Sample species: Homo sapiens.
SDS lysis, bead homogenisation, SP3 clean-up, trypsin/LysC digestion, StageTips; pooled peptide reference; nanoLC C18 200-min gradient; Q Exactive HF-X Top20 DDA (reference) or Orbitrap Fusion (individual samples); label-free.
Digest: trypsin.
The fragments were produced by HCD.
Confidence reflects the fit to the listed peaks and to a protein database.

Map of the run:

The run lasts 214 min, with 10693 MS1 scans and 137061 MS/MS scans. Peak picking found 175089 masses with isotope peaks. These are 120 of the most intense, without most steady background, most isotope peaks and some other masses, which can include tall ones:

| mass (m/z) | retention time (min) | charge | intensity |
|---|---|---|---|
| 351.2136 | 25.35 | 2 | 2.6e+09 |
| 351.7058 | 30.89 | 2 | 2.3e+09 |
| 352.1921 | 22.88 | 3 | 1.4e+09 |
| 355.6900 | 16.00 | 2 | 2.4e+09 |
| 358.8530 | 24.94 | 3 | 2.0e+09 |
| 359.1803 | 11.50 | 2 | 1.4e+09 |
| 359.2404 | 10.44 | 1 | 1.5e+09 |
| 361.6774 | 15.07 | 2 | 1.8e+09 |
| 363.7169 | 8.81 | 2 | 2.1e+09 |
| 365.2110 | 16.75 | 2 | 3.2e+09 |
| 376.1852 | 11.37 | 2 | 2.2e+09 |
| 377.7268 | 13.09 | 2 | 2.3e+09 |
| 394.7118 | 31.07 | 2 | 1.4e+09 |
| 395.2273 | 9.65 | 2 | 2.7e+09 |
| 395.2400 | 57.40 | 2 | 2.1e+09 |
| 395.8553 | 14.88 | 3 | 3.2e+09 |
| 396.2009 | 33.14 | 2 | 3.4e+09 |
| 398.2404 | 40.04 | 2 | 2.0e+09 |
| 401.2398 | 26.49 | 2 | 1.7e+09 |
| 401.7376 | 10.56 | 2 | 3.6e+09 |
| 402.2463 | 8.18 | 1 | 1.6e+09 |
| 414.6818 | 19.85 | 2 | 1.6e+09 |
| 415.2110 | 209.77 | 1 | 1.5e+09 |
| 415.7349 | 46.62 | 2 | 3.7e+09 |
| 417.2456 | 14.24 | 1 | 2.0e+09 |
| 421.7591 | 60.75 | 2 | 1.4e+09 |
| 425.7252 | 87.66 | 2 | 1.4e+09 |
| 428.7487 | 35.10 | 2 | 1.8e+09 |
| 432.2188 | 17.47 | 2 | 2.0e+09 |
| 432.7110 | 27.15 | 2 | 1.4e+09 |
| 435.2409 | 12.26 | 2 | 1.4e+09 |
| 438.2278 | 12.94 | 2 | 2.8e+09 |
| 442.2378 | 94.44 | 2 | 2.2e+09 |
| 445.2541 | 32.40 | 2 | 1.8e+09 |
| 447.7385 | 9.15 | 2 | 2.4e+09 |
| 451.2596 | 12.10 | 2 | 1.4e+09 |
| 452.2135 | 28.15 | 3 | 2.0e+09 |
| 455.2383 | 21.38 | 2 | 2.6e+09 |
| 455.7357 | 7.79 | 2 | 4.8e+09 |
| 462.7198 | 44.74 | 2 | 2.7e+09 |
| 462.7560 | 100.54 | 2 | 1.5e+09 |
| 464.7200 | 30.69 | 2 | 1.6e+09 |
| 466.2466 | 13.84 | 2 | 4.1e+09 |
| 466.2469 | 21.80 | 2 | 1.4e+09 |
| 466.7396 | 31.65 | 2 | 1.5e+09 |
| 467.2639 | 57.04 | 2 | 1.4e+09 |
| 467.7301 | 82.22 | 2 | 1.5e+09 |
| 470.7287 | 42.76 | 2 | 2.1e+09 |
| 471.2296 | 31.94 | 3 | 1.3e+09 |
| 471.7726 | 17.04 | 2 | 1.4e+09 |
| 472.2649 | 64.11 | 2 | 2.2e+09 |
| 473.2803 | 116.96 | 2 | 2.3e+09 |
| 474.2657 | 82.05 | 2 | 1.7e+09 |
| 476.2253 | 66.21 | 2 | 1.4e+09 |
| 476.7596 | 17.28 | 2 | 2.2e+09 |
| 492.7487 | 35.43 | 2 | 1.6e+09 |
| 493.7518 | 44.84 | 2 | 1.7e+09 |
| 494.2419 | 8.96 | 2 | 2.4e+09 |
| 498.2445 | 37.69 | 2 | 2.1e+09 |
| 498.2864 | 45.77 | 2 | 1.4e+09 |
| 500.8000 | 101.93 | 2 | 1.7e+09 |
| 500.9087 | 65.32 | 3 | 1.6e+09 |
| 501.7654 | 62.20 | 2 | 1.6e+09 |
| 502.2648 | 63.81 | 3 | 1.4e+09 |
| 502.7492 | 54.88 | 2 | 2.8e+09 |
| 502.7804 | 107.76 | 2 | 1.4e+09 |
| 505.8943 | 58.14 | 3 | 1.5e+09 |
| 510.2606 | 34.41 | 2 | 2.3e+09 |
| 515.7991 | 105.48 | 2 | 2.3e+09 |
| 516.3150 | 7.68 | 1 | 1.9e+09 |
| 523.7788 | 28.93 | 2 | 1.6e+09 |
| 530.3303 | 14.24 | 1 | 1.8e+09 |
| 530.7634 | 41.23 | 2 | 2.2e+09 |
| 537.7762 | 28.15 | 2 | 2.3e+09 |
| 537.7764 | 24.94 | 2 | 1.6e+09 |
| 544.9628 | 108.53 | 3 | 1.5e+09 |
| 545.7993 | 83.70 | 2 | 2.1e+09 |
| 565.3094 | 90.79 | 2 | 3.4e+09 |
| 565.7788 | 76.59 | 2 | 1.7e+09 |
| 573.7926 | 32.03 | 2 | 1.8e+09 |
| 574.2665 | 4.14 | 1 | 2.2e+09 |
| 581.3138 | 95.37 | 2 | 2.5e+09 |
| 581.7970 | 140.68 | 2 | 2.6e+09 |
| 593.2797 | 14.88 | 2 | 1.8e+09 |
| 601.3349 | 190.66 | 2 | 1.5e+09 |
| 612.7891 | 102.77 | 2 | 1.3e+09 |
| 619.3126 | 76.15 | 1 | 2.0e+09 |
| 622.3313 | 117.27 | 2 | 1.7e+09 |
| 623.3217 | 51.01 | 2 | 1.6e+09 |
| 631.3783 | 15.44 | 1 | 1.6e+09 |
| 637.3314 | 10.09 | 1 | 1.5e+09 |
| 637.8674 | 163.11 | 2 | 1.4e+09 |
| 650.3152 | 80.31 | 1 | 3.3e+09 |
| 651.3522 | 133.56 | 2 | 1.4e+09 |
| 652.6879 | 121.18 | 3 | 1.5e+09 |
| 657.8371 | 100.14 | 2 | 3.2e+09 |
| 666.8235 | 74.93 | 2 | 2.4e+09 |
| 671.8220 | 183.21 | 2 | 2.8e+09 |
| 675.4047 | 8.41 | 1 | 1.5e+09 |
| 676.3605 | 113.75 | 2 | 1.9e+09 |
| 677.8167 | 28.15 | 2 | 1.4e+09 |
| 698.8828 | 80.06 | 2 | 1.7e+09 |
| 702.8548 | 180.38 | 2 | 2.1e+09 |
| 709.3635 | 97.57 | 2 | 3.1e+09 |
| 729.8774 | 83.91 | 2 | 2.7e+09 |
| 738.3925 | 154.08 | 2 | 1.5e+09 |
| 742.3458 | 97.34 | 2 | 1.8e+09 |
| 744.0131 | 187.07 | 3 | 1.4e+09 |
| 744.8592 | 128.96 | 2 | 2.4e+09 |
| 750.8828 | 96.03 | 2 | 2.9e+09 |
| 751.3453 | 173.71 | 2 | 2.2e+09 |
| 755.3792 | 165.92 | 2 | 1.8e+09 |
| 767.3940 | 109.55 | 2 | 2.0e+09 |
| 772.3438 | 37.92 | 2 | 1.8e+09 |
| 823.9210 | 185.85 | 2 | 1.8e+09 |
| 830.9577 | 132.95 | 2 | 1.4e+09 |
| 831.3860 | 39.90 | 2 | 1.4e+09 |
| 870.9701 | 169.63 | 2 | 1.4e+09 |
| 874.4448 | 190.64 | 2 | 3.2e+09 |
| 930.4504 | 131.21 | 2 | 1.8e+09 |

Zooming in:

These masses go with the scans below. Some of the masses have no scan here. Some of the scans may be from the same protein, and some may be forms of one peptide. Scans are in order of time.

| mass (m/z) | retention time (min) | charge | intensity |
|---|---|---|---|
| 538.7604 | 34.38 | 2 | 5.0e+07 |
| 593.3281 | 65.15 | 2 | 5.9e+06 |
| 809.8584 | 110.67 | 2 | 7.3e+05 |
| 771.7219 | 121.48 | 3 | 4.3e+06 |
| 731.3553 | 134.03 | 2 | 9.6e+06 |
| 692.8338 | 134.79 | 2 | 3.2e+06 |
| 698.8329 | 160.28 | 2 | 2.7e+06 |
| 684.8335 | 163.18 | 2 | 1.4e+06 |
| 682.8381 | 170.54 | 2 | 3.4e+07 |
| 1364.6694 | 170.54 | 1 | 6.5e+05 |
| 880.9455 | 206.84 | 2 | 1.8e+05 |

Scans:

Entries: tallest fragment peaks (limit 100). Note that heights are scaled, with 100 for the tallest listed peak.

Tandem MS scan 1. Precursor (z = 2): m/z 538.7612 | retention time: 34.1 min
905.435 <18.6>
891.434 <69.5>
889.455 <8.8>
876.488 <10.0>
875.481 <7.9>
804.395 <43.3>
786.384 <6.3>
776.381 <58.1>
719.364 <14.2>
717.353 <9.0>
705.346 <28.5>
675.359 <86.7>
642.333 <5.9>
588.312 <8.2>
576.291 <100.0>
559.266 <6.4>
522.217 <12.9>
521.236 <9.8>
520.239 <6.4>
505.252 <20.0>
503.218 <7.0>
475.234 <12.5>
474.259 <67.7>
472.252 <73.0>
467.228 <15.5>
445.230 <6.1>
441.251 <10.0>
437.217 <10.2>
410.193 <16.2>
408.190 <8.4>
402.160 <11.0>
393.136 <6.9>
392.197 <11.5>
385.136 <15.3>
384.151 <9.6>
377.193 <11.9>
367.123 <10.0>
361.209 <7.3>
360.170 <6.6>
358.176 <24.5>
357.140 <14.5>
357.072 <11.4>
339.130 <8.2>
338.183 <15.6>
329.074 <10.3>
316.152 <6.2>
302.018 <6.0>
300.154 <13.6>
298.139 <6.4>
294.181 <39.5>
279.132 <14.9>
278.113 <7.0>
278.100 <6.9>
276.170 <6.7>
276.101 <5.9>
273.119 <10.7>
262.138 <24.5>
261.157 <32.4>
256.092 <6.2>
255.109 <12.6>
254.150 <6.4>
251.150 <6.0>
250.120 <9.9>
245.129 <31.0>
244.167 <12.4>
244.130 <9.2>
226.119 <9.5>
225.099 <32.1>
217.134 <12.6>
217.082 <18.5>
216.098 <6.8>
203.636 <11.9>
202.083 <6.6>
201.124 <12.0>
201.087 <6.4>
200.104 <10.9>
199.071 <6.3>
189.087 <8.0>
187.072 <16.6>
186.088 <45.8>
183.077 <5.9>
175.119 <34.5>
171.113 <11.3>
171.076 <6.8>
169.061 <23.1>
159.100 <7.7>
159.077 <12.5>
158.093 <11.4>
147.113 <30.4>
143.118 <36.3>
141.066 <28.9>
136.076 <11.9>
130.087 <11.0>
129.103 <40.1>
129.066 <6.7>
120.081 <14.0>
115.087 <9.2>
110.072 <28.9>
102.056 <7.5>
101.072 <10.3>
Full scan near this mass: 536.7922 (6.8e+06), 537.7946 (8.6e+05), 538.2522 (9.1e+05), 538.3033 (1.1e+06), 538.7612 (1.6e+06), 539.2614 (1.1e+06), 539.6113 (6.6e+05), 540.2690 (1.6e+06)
Annotated peaks: 576.29 = y5; 891.43 = y8; 186.09 = b2; 804.40 = y7; 129.10 = y1-H2O; 261.16 = y2; 245.13 = a3; 147.11 = y1; 705.35 = y6; 358.18 = y3-H2O; 169.06 = b2-NH3; 255.11 = b3-H2O; 158.09 = a2; 130.09 = y1-NH3; 273.12 = b3; 437.22 = y8-H2O^2+; 244.13 = y2-NH3; 102.06 = imm(E); 298.14 = internal SVE-H2O; 559.27 = y5-NH3; 786.38 = y7-H2O; 256.09 = b3-NH3; 316.15 = internal SVE
Putative IDs:
1. NASVETVDNK [leaning]

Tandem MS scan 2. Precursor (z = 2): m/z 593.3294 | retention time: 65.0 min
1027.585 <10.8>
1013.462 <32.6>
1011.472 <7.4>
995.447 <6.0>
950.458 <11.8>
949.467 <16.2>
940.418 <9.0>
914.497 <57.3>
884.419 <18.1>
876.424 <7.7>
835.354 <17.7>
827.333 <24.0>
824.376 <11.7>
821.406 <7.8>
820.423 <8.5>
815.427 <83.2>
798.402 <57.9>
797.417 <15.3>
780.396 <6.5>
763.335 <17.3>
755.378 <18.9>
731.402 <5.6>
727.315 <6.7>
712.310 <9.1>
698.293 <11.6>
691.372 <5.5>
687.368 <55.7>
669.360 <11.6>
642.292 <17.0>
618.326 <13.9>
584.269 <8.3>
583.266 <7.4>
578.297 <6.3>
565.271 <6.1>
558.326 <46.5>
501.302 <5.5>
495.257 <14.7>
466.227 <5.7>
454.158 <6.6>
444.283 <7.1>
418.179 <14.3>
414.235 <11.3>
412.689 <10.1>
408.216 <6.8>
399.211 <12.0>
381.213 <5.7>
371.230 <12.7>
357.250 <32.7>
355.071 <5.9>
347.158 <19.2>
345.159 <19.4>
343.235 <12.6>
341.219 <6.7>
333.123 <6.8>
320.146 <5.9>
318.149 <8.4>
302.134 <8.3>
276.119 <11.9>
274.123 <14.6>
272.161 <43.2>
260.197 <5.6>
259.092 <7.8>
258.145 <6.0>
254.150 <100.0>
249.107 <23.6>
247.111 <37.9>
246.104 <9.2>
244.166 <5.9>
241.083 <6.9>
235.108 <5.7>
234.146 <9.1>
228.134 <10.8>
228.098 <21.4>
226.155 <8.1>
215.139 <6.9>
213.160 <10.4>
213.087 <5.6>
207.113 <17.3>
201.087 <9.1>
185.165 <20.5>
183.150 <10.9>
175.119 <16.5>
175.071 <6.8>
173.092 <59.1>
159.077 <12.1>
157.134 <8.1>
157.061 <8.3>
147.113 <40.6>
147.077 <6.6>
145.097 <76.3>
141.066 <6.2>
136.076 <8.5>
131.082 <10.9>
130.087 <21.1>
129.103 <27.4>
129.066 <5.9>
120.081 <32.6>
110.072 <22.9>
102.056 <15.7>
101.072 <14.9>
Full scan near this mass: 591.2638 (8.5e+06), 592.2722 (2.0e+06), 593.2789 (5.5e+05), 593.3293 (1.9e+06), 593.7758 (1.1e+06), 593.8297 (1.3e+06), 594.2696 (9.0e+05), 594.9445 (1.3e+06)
Annotated peaks: 254.15 = b3-H2O; 815.43 = y8; 798.40 = y8-NH3; 914.50 = y9; 687.37 = y7; 558.33 = y6; 272.16 = b3; 147.11 = y1; 357.25 = y3; 129.10 = y1-H2O; 130.09 = y1-NH3; 102.06 = imm(E); 797.42 = y8-H2O; 101.07 = imm(Q); 371.23 = b4; 343.24 = a4; 159.08 = b2; 399.21 = y8-H2O^2+; 669.36 = y7-H2O; 131.08 = a2; 1027.59 = y10; 444.28 = y4; 408.22 = y8^2+; 341.22 = internal LVQ; 141.07 = b2-H2O; 244.17 = a3; 260.20 = y2; 501.30 = y5
Putative IDs:
1. GTLVQEGGSPIK [confident]

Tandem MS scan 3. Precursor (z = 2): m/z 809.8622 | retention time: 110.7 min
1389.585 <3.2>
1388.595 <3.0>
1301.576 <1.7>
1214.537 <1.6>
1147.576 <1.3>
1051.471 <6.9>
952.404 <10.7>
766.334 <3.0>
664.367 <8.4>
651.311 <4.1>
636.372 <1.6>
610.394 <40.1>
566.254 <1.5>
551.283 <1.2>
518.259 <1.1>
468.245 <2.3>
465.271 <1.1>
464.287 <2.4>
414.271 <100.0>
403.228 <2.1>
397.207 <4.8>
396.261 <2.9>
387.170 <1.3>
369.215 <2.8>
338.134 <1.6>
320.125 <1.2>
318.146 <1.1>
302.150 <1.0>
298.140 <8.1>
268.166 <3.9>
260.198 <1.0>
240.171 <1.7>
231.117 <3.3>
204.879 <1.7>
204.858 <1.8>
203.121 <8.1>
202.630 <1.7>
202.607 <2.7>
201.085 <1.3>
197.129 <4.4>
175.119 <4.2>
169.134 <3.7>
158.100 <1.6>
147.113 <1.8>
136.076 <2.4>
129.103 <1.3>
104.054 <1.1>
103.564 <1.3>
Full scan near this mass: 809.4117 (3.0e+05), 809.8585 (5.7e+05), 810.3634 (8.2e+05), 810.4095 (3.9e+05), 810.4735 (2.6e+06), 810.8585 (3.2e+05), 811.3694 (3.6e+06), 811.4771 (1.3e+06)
Annotated peaks: 952.40 = y8; 203.12 = a2; 1051.47 = y9; 175.12 = y1; 651.31 = y5; 231.12 = b2; 766.33 = y6; 1388.60 = y12; 136.08 = imm(Y); 1301.58 = y11; 1214.54 = y10; 387.17 = b4-H2O; 104.05 = imm(M); 318.15 = b3
Putative IDs:
1. MVSSYVGEN(+0.98)AEFER [fairly confident]

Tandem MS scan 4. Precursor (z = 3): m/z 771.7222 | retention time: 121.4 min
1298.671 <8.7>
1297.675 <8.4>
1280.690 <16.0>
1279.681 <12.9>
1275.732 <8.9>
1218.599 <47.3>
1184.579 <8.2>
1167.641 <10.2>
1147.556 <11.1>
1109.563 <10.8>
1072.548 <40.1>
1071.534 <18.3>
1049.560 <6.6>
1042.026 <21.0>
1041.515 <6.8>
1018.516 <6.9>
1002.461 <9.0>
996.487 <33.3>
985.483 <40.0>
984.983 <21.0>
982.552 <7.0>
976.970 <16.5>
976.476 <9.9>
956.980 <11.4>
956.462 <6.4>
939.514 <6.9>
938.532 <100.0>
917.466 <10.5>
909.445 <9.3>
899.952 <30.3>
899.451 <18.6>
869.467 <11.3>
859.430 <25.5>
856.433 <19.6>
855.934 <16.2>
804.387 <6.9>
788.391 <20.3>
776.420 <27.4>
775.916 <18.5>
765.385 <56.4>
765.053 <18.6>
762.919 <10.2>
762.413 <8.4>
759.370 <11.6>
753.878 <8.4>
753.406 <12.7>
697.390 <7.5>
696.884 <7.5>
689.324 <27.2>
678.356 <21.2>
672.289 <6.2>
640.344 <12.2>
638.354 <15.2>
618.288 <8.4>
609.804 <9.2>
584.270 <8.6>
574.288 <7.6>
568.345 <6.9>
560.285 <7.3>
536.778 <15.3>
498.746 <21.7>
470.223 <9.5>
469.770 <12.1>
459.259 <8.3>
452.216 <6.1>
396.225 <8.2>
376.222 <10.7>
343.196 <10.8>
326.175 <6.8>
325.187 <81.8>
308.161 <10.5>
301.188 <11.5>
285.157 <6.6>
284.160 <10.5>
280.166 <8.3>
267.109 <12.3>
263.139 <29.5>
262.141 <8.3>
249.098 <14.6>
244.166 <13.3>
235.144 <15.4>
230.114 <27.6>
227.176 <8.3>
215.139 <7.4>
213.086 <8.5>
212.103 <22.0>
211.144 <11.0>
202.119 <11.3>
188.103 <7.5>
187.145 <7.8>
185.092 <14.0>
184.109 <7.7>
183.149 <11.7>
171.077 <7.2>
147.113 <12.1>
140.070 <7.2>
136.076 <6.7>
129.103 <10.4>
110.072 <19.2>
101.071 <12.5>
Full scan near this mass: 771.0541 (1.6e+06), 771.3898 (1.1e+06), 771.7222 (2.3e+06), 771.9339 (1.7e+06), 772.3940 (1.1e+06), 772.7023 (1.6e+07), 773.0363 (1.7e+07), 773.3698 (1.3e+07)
Annotated peaks: nothing assigned
Putative IDs: unidentified
Seems to contain ions of: QTIGNSC(+57.02)GTIGLIHAVANNQDK [z=3] - 147.11 = y1; 230.11 = b2; 262.14 = y2; 343.20 = b3; 618.29 = y5; 689.32 = y6; 788.39 = y7; 859.43 = y8; 996.49 = y9; 1109.56 = y10; 1279.68 = y12

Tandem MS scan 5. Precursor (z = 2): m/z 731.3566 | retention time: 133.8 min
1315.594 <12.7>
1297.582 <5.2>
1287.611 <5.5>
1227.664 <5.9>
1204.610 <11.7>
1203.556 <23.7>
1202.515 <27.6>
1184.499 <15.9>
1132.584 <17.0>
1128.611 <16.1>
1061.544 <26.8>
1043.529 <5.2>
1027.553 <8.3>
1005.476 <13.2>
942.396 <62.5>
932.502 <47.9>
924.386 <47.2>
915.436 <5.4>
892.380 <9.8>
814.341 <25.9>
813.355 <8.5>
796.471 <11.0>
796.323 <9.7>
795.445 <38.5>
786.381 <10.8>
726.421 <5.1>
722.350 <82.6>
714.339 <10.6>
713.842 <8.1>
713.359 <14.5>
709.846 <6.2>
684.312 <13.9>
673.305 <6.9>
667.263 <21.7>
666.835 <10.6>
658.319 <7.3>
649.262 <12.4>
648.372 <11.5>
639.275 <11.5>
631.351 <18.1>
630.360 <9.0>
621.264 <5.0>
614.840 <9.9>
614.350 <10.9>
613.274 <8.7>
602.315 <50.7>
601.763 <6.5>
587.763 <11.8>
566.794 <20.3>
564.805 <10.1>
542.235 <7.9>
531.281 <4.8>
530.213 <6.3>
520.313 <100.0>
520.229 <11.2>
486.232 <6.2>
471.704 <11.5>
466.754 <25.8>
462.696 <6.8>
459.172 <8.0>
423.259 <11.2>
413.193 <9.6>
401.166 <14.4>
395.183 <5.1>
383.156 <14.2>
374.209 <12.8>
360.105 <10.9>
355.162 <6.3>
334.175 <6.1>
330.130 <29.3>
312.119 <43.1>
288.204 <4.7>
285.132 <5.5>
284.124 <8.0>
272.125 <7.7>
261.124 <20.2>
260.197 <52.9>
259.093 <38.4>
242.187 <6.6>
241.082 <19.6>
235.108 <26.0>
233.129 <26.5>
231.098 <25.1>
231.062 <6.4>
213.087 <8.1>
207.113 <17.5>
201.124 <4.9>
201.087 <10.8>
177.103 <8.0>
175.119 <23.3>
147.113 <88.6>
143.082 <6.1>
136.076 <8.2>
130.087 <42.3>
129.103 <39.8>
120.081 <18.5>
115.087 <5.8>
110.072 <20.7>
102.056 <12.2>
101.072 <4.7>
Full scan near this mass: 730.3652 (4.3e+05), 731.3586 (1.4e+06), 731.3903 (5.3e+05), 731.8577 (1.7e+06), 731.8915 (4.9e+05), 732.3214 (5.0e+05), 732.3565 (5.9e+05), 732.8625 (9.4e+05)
Annotated peaks: 520.31 = y4; 147.11 = y1; 722.35 = parent-H2O^2+; 942.40 = b8; 260.20 = y2; 924.39 = b8-H2O; 130.09 = y1-NH3; 129.10 = y1-H2O; 1202.52 = b10; 814.34 = b7; 110.07 = imm(H); 631.35 = y5-NH3; 1184.50 = b10-H2O; 374.21 = internal PYL; 1315.59 = b11; 471.70 = b8^2+; 648.37 = y5; 520.23 = b9^2+; 423.26 = y3; 796.32 = b7-H2O; 136.08 = imm(Y); 462.70 = b8-H2O^2+; 242.19 = y2-H2O; 601.76 = b10^2+; 1297.58 = b11-H2O; 101.07 = imm(Q)
Putative IDs:
1. THC(+57.02)GNMLQPYLK [fairly confident]

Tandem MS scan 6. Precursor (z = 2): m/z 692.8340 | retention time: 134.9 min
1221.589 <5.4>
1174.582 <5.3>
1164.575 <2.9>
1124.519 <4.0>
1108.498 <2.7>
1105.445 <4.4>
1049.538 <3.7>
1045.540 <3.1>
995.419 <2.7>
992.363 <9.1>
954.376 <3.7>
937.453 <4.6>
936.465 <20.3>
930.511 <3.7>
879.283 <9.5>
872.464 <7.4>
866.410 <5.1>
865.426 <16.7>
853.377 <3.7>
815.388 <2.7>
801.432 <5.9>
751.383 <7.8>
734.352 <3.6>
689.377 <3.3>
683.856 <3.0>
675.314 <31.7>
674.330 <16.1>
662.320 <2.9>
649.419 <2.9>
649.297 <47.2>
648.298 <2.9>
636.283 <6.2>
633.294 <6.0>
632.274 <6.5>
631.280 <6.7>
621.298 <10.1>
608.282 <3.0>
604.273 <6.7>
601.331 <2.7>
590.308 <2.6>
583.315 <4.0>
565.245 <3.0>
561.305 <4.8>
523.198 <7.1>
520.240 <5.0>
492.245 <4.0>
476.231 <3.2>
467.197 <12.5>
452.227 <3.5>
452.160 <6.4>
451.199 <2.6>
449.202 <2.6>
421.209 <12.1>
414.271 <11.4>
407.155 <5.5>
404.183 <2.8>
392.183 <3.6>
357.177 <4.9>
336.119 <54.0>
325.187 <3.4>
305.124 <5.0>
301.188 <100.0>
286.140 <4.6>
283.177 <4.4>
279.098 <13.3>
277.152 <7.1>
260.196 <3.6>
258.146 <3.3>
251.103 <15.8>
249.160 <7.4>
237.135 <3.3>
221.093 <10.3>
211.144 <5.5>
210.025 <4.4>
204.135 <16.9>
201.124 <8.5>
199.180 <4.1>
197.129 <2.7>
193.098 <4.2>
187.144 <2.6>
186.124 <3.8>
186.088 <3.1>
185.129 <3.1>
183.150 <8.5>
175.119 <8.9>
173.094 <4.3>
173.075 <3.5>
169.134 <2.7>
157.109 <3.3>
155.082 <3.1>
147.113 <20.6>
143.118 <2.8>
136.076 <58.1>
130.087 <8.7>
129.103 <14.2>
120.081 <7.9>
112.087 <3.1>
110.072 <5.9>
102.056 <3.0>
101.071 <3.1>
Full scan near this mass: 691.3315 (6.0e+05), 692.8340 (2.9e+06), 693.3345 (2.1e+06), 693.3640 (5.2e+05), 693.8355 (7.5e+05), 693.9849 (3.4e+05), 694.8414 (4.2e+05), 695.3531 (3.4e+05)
Annotated peaks: 301.19 = y3; 136.08 = imm(Y); 336.12 = b3; 147.11 = y1; 936.47 = y8; 204.14 = y2; 865.43 = y7; 129.10 = y1-H2O; 421.21 = a4; 414.27 = y4; 221.09 = b2; 130.09 = y1-NH3; 183.15 = internal IP-CO; 751.38 = y6; 872.46 = y8-CH4SO; 523.20 = internal ANW(+3.99)M(+15.99); 452.16 = internal NW(+3.99)M(+15.99); 801.43 = y7-CH4SO; 211.14 = internal IP; 1221.59 = y11; 305.12 = internal NW(+3.99); 520.24 = b5; 357.18 = internal GDLA; 561.31 = y5; 286.14 = internal GDL; 283.18 = y3-H2O; 193.10 = a2; 492.25 = a5; 186.12 = y2-H2O; 1049.54 = y9; 954.38 = b8-NH3; 734.35 = y6-NH3; 186.09 = internal AN; 155.08 = internal PG; 185.13 = internal LA; 565.25 = internal NW(+3.99)M(+15.99)I; 1164.58 = y10; 451.20 = internal W(+3.99)M(+15.99)I; 449.20 = b4
Putative IDs:
1. YGDLANW(+3.99)M(+15.99)IPGK [fairly confident]

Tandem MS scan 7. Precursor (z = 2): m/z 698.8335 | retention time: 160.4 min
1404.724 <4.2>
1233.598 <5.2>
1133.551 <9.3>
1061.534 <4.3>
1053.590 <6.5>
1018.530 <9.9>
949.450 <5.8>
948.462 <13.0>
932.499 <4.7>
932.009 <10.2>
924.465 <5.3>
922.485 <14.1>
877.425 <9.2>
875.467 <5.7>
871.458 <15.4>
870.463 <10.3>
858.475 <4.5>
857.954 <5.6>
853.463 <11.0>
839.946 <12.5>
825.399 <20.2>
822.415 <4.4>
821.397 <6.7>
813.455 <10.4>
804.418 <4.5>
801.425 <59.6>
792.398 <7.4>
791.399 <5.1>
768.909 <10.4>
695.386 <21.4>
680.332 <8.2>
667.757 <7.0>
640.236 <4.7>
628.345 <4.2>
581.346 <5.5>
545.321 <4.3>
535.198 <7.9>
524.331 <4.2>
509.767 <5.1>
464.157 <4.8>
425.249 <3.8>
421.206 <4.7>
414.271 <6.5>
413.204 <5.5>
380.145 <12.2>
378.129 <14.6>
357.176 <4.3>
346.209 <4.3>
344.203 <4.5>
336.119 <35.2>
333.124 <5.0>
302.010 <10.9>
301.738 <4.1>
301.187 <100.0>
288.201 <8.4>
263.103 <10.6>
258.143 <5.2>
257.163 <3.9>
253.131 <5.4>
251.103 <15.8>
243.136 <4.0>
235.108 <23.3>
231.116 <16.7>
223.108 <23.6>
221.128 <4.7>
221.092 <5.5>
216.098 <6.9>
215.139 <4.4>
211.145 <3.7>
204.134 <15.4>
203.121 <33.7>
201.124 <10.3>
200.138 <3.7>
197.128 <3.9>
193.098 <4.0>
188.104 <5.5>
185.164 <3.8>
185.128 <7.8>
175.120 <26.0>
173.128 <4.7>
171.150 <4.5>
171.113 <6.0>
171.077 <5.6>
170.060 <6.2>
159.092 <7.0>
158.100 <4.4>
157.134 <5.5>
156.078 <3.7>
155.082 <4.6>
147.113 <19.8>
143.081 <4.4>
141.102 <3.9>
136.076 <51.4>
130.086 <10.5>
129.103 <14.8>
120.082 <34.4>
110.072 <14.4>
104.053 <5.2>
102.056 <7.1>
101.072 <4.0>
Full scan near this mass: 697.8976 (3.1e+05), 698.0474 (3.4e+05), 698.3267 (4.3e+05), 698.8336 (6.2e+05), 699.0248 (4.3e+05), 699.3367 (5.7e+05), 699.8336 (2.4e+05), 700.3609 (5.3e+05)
Compared with scan 6, the neutral mass is about 12.00 Da heavier. The peaks in common include that scan's b2, b3, y1, y2, y3 and y4. Shifted by that mass: scan 6's y7 to 877.43, y8 to 948.46, y9 to 1061.53, y11 to 1233.60.
Annotated peaks: 301.19 = y3; 136.08 = imm(Y); 336.12 = b3; 147.11 = y1; 204.13 = y2; 129.10 = y1-H2O; 948.46 = y8; 130.09 = y1-NH3; 877.43 = y7; 535.20 = internal ANW(+31.99)M; 159.09 = imm(W); 414.27 = y4; 221.09 = b2; 104.05 = imm(M); 1233.60 = y11; 464.16 = internal NW(+31.99)M; 357.18 = internal GDLA; 545.32 = y5; 1061.53 = y9; 193.10 = a2
Putative IDs:
1. YGDLANW(+31.99)MIPGK [fairly confident]

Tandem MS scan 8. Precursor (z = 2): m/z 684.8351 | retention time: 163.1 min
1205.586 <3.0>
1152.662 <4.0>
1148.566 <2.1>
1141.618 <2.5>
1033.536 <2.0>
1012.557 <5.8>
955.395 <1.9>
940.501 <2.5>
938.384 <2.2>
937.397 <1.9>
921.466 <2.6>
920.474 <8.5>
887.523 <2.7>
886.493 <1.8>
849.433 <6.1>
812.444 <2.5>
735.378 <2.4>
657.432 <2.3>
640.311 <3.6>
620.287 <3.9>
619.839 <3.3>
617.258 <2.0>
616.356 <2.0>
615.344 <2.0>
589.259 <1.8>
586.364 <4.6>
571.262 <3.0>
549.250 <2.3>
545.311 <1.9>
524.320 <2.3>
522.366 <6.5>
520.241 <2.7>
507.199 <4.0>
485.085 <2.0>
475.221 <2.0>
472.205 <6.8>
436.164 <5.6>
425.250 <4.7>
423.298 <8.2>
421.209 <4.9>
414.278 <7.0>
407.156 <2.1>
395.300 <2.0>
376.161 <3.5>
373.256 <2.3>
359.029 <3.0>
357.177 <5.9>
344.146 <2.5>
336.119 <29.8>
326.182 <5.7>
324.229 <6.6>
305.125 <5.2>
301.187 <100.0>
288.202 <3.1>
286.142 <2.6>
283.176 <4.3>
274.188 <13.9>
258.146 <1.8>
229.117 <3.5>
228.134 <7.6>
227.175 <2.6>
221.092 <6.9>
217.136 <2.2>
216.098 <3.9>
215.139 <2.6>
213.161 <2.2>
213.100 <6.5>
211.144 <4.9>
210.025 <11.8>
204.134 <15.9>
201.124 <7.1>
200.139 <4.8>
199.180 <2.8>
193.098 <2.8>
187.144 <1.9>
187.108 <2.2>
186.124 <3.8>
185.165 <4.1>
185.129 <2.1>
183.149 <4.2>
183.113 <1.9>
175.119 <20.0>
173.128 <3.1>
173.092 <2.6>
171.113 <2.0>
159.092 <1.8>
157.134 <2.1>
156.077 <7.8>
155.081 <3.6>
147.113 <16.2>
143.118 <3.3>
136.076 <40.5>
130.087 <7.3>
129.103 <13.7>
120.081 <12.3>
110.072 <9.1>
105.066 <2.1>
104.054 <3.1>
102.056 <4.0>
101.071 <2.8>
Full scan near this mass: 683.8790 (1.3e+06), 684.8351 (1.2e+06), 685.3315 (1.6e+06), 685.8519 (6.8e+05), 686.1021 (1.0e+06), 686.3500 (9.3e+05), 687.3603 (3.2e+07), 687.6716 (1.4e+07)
Against scan 6, this peptide measures about 16.00 Da lighter. The peaks in common include that scan's b2, b3, b5, y1, y2, y3 and y4. Shifted by that mass: scan 6's y5 to 545.31, y6 to 735.38, y7 to 849.43, y8 to 920.47, y9 to 1033.54.
Annotated peaks: 301.19 = y3; 136.08 = imm(Y); 336.12 = b3; 147.11 = y1; 204.13 = y2; 129.10 = y1-H2O; 920.47 = y8; 130.09 = y1-NH3; 201.12 = internal DL-CO; 414.28 = y4; 221.09 = b2; 849.43 = y7; 357.18 = internal GDLA; 436.16 = internal NW(+3.99)M; 305.13 = internal NW(+3.99); 211.14 = internal IP; 283.18 = y3-H2O; 183.15 = internal IP-CO; 507.20 = internal ANW(+3.99)M; 186.12 = y2-H2O; 155.08 = internal PG; 376.16 = internal ANW(+3.99); 229.12 = internal DL; 104.05 = imm(M); 1205.59 = y11; 193.10 = a2; 520.24 = b5; 286.14 = internal GDL; 735.38 = y6; 549.25 = internal NW(+3.99)MI; 187.11 = y2-NH3; 938.38 = b8-NH3; 1148.57 = y10; 185.13 = internal LA; 157.13 = internal LA-CO; 617.26 = b6-NH3; 1033.54 = y9; 955.40 = b8; 545.31 = y5; 937.40 = b8-H2O; 159.09 = imm(W)
Putative IDs:
1. YGDLANW(+3.99)MIPGK [fairly confident]

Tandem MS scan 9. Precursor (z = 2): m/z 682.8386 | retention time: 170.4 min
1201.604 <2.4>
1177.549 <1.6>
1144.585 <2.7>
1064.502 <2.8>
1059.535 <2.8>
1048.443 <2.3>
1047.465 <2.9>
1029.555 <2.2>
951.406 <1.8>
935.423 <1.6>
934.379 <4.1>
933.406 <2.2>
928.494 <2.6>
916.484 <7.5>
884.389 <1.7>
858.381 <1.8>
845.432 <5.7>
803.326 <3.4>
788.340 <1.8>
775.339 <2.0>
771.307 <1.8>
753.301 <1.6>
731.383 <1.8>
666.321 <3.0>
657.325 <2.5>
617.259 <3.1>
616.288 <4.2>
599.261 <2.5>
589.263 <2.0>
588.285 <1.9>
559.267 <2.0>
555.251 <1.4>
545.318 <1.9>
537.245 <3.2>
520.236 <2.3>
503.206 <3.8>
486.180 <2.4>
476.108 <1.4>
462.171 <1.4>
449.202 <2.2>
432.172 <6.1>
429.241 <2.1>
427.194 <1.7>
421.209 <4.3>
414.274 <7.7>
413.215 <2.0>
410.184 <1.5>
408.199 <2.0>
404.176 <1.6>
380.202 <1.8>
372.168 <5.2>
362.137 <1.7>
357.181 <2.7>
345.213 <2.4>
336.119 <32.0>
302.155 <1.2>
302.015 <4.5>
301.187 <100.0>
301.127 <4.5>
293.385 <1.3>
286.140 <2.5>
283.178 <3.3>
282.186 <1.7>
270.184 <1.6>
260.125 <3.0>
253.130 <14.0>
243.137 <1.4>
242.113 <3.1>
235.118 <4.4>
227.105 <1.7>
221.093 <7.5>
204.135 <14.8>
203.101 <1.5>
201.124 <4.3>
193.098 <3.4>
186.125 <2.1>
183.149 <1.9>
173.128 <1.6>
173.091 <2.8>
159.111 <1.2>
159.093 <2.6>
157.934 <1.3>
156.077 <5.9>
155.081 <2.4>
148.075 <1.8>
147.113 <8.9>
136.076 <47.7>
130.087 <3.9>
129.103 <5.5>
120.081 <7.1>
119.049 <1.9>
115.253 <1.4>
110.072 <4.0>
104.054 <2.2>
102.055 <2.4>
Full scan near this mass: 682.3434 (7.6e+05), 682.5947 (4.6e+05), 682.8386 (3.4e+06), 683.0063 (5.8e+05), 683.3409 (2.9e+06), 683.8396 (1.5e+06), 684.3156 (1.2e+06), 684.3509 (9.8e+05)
Compared with scan 8, the neutral mass is about 3.99 Da lighter. Recurring here: scan 8's b2, b3, b5, y1, y2, y3, y4 and y5. Moved by the same mass: scan 8's b8 to 951.41, y6 to 731.38, y7 to 845.43, y8 to 916.48, y9 to 1029.56.
Annotated peaks: 301.19 = y3; 136.08 = imm(Y); 336.12 = b3; 204.14 = y2; 147.11 = y1; 414.27 = y4; 916.48 = y8; 221.09 = b2; 432.17 = internal NWM; 845.43 = y7; 129.10 = y1-H2O; 372.17 = internal ANW; 421.21 = a4; 934.38 = b8-NH3; 130.09 = y1-NH3; 503.21 = internal ANWM; 803.33 = b7-NH3; 193.10 = a2; 283.18 = y3-H2O; 617.26 = b6-NH3; 1047.47 = b9-NH3; 1064.50 = b9; 1144.59 = y10; 159.09 = imm(W); 286.14 = internal GDL; 1201.60 = y11; 155.08 = internal PG; 520.24 = b5; 449.20 = b4; 104.05 = imm(M); 1029.56 = y9; 933.41 = b8-H2O; 186.13 = y2-H2O; 545.32 = y5; 951.41 = b8; 731.38 = y6
Putative IDs:
1. YGDLANWMIPGK [confident]

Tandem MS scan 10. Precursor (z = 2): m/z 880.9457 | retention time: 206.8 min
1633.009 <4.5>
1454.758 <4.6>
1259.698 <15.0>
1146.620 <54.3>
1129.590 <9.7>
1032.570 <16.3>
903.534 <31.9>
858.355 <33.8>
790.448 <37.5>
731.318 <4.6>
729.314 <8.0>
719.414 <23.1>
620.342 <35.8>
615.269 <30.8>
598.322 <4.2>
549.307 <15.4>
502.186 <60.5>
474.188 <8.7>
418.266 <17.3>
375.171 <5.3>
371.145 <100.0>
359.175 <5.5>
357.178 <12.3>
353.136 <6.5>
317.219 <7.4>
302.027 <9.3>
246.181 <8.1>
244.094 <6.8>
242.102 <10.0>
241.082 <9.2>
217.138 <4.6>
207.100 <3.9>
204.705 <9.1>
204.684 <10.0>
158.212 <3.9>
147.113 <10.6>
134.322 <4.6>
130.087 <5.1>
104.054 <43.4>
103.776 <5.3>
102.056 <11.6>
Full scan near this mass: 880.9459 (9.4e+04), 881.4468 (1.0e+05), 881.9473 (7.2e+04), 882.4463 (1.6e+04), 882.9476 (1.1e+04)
Annotated peaks: nothing assigned
Putative IDs: unidentified

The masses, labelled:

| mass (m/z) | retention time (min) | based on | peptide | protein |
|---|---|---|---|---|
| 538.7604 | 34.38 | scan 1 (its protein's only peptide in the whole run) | NASVETVDNK (uncertain) | C11orf24, if the peptide is right (rests on one peptide) |
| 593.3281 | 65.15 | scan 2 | GTLVQEGGSPIK | OXCT1 |
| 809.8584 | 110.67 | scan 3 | MVSSYVGEN(+0.98)AEFER | OXCT1 |
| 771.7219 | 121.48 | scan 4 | unknown | - |
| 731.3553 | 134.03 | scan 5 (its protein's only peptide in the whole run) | THC(+57.02)GNMLQPYLK | PHYHIP (rests on one peptide) |
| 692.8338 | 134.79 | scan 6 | YGDLANW(+3.99)M(+15.99)IPGK | OXCT1 (or a close relative) |
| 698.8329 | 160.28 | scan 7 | YGDLANW(+31.99)MIPGK | OXCT1 (or a close relative) |
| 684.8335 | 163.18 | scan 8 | YGDLANW(+3.99)MIPGK | OXCT1 (or a close relative) |
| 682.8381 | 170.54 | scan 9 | YGDLANWMIPGK | OXCT1 (or a close relative) |
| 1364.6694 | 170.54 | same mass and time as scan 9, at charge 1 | YGDLANWMIPGK | OXCT1 (or a close relative) |
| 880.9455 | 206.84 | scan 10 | unknown | - |

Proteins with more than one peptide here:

- Scans 2, 3, 6, 7, 8 and 9: 3 peptides of Succinyl-CoA:3-ketoacid coenzyme A transferase 1, mitochondrial (OXCT1, P55809). These scans cover residues 111-124, 162-173 and 407-418 of its 520 residues. 1 of the peptides could also come from a close relative.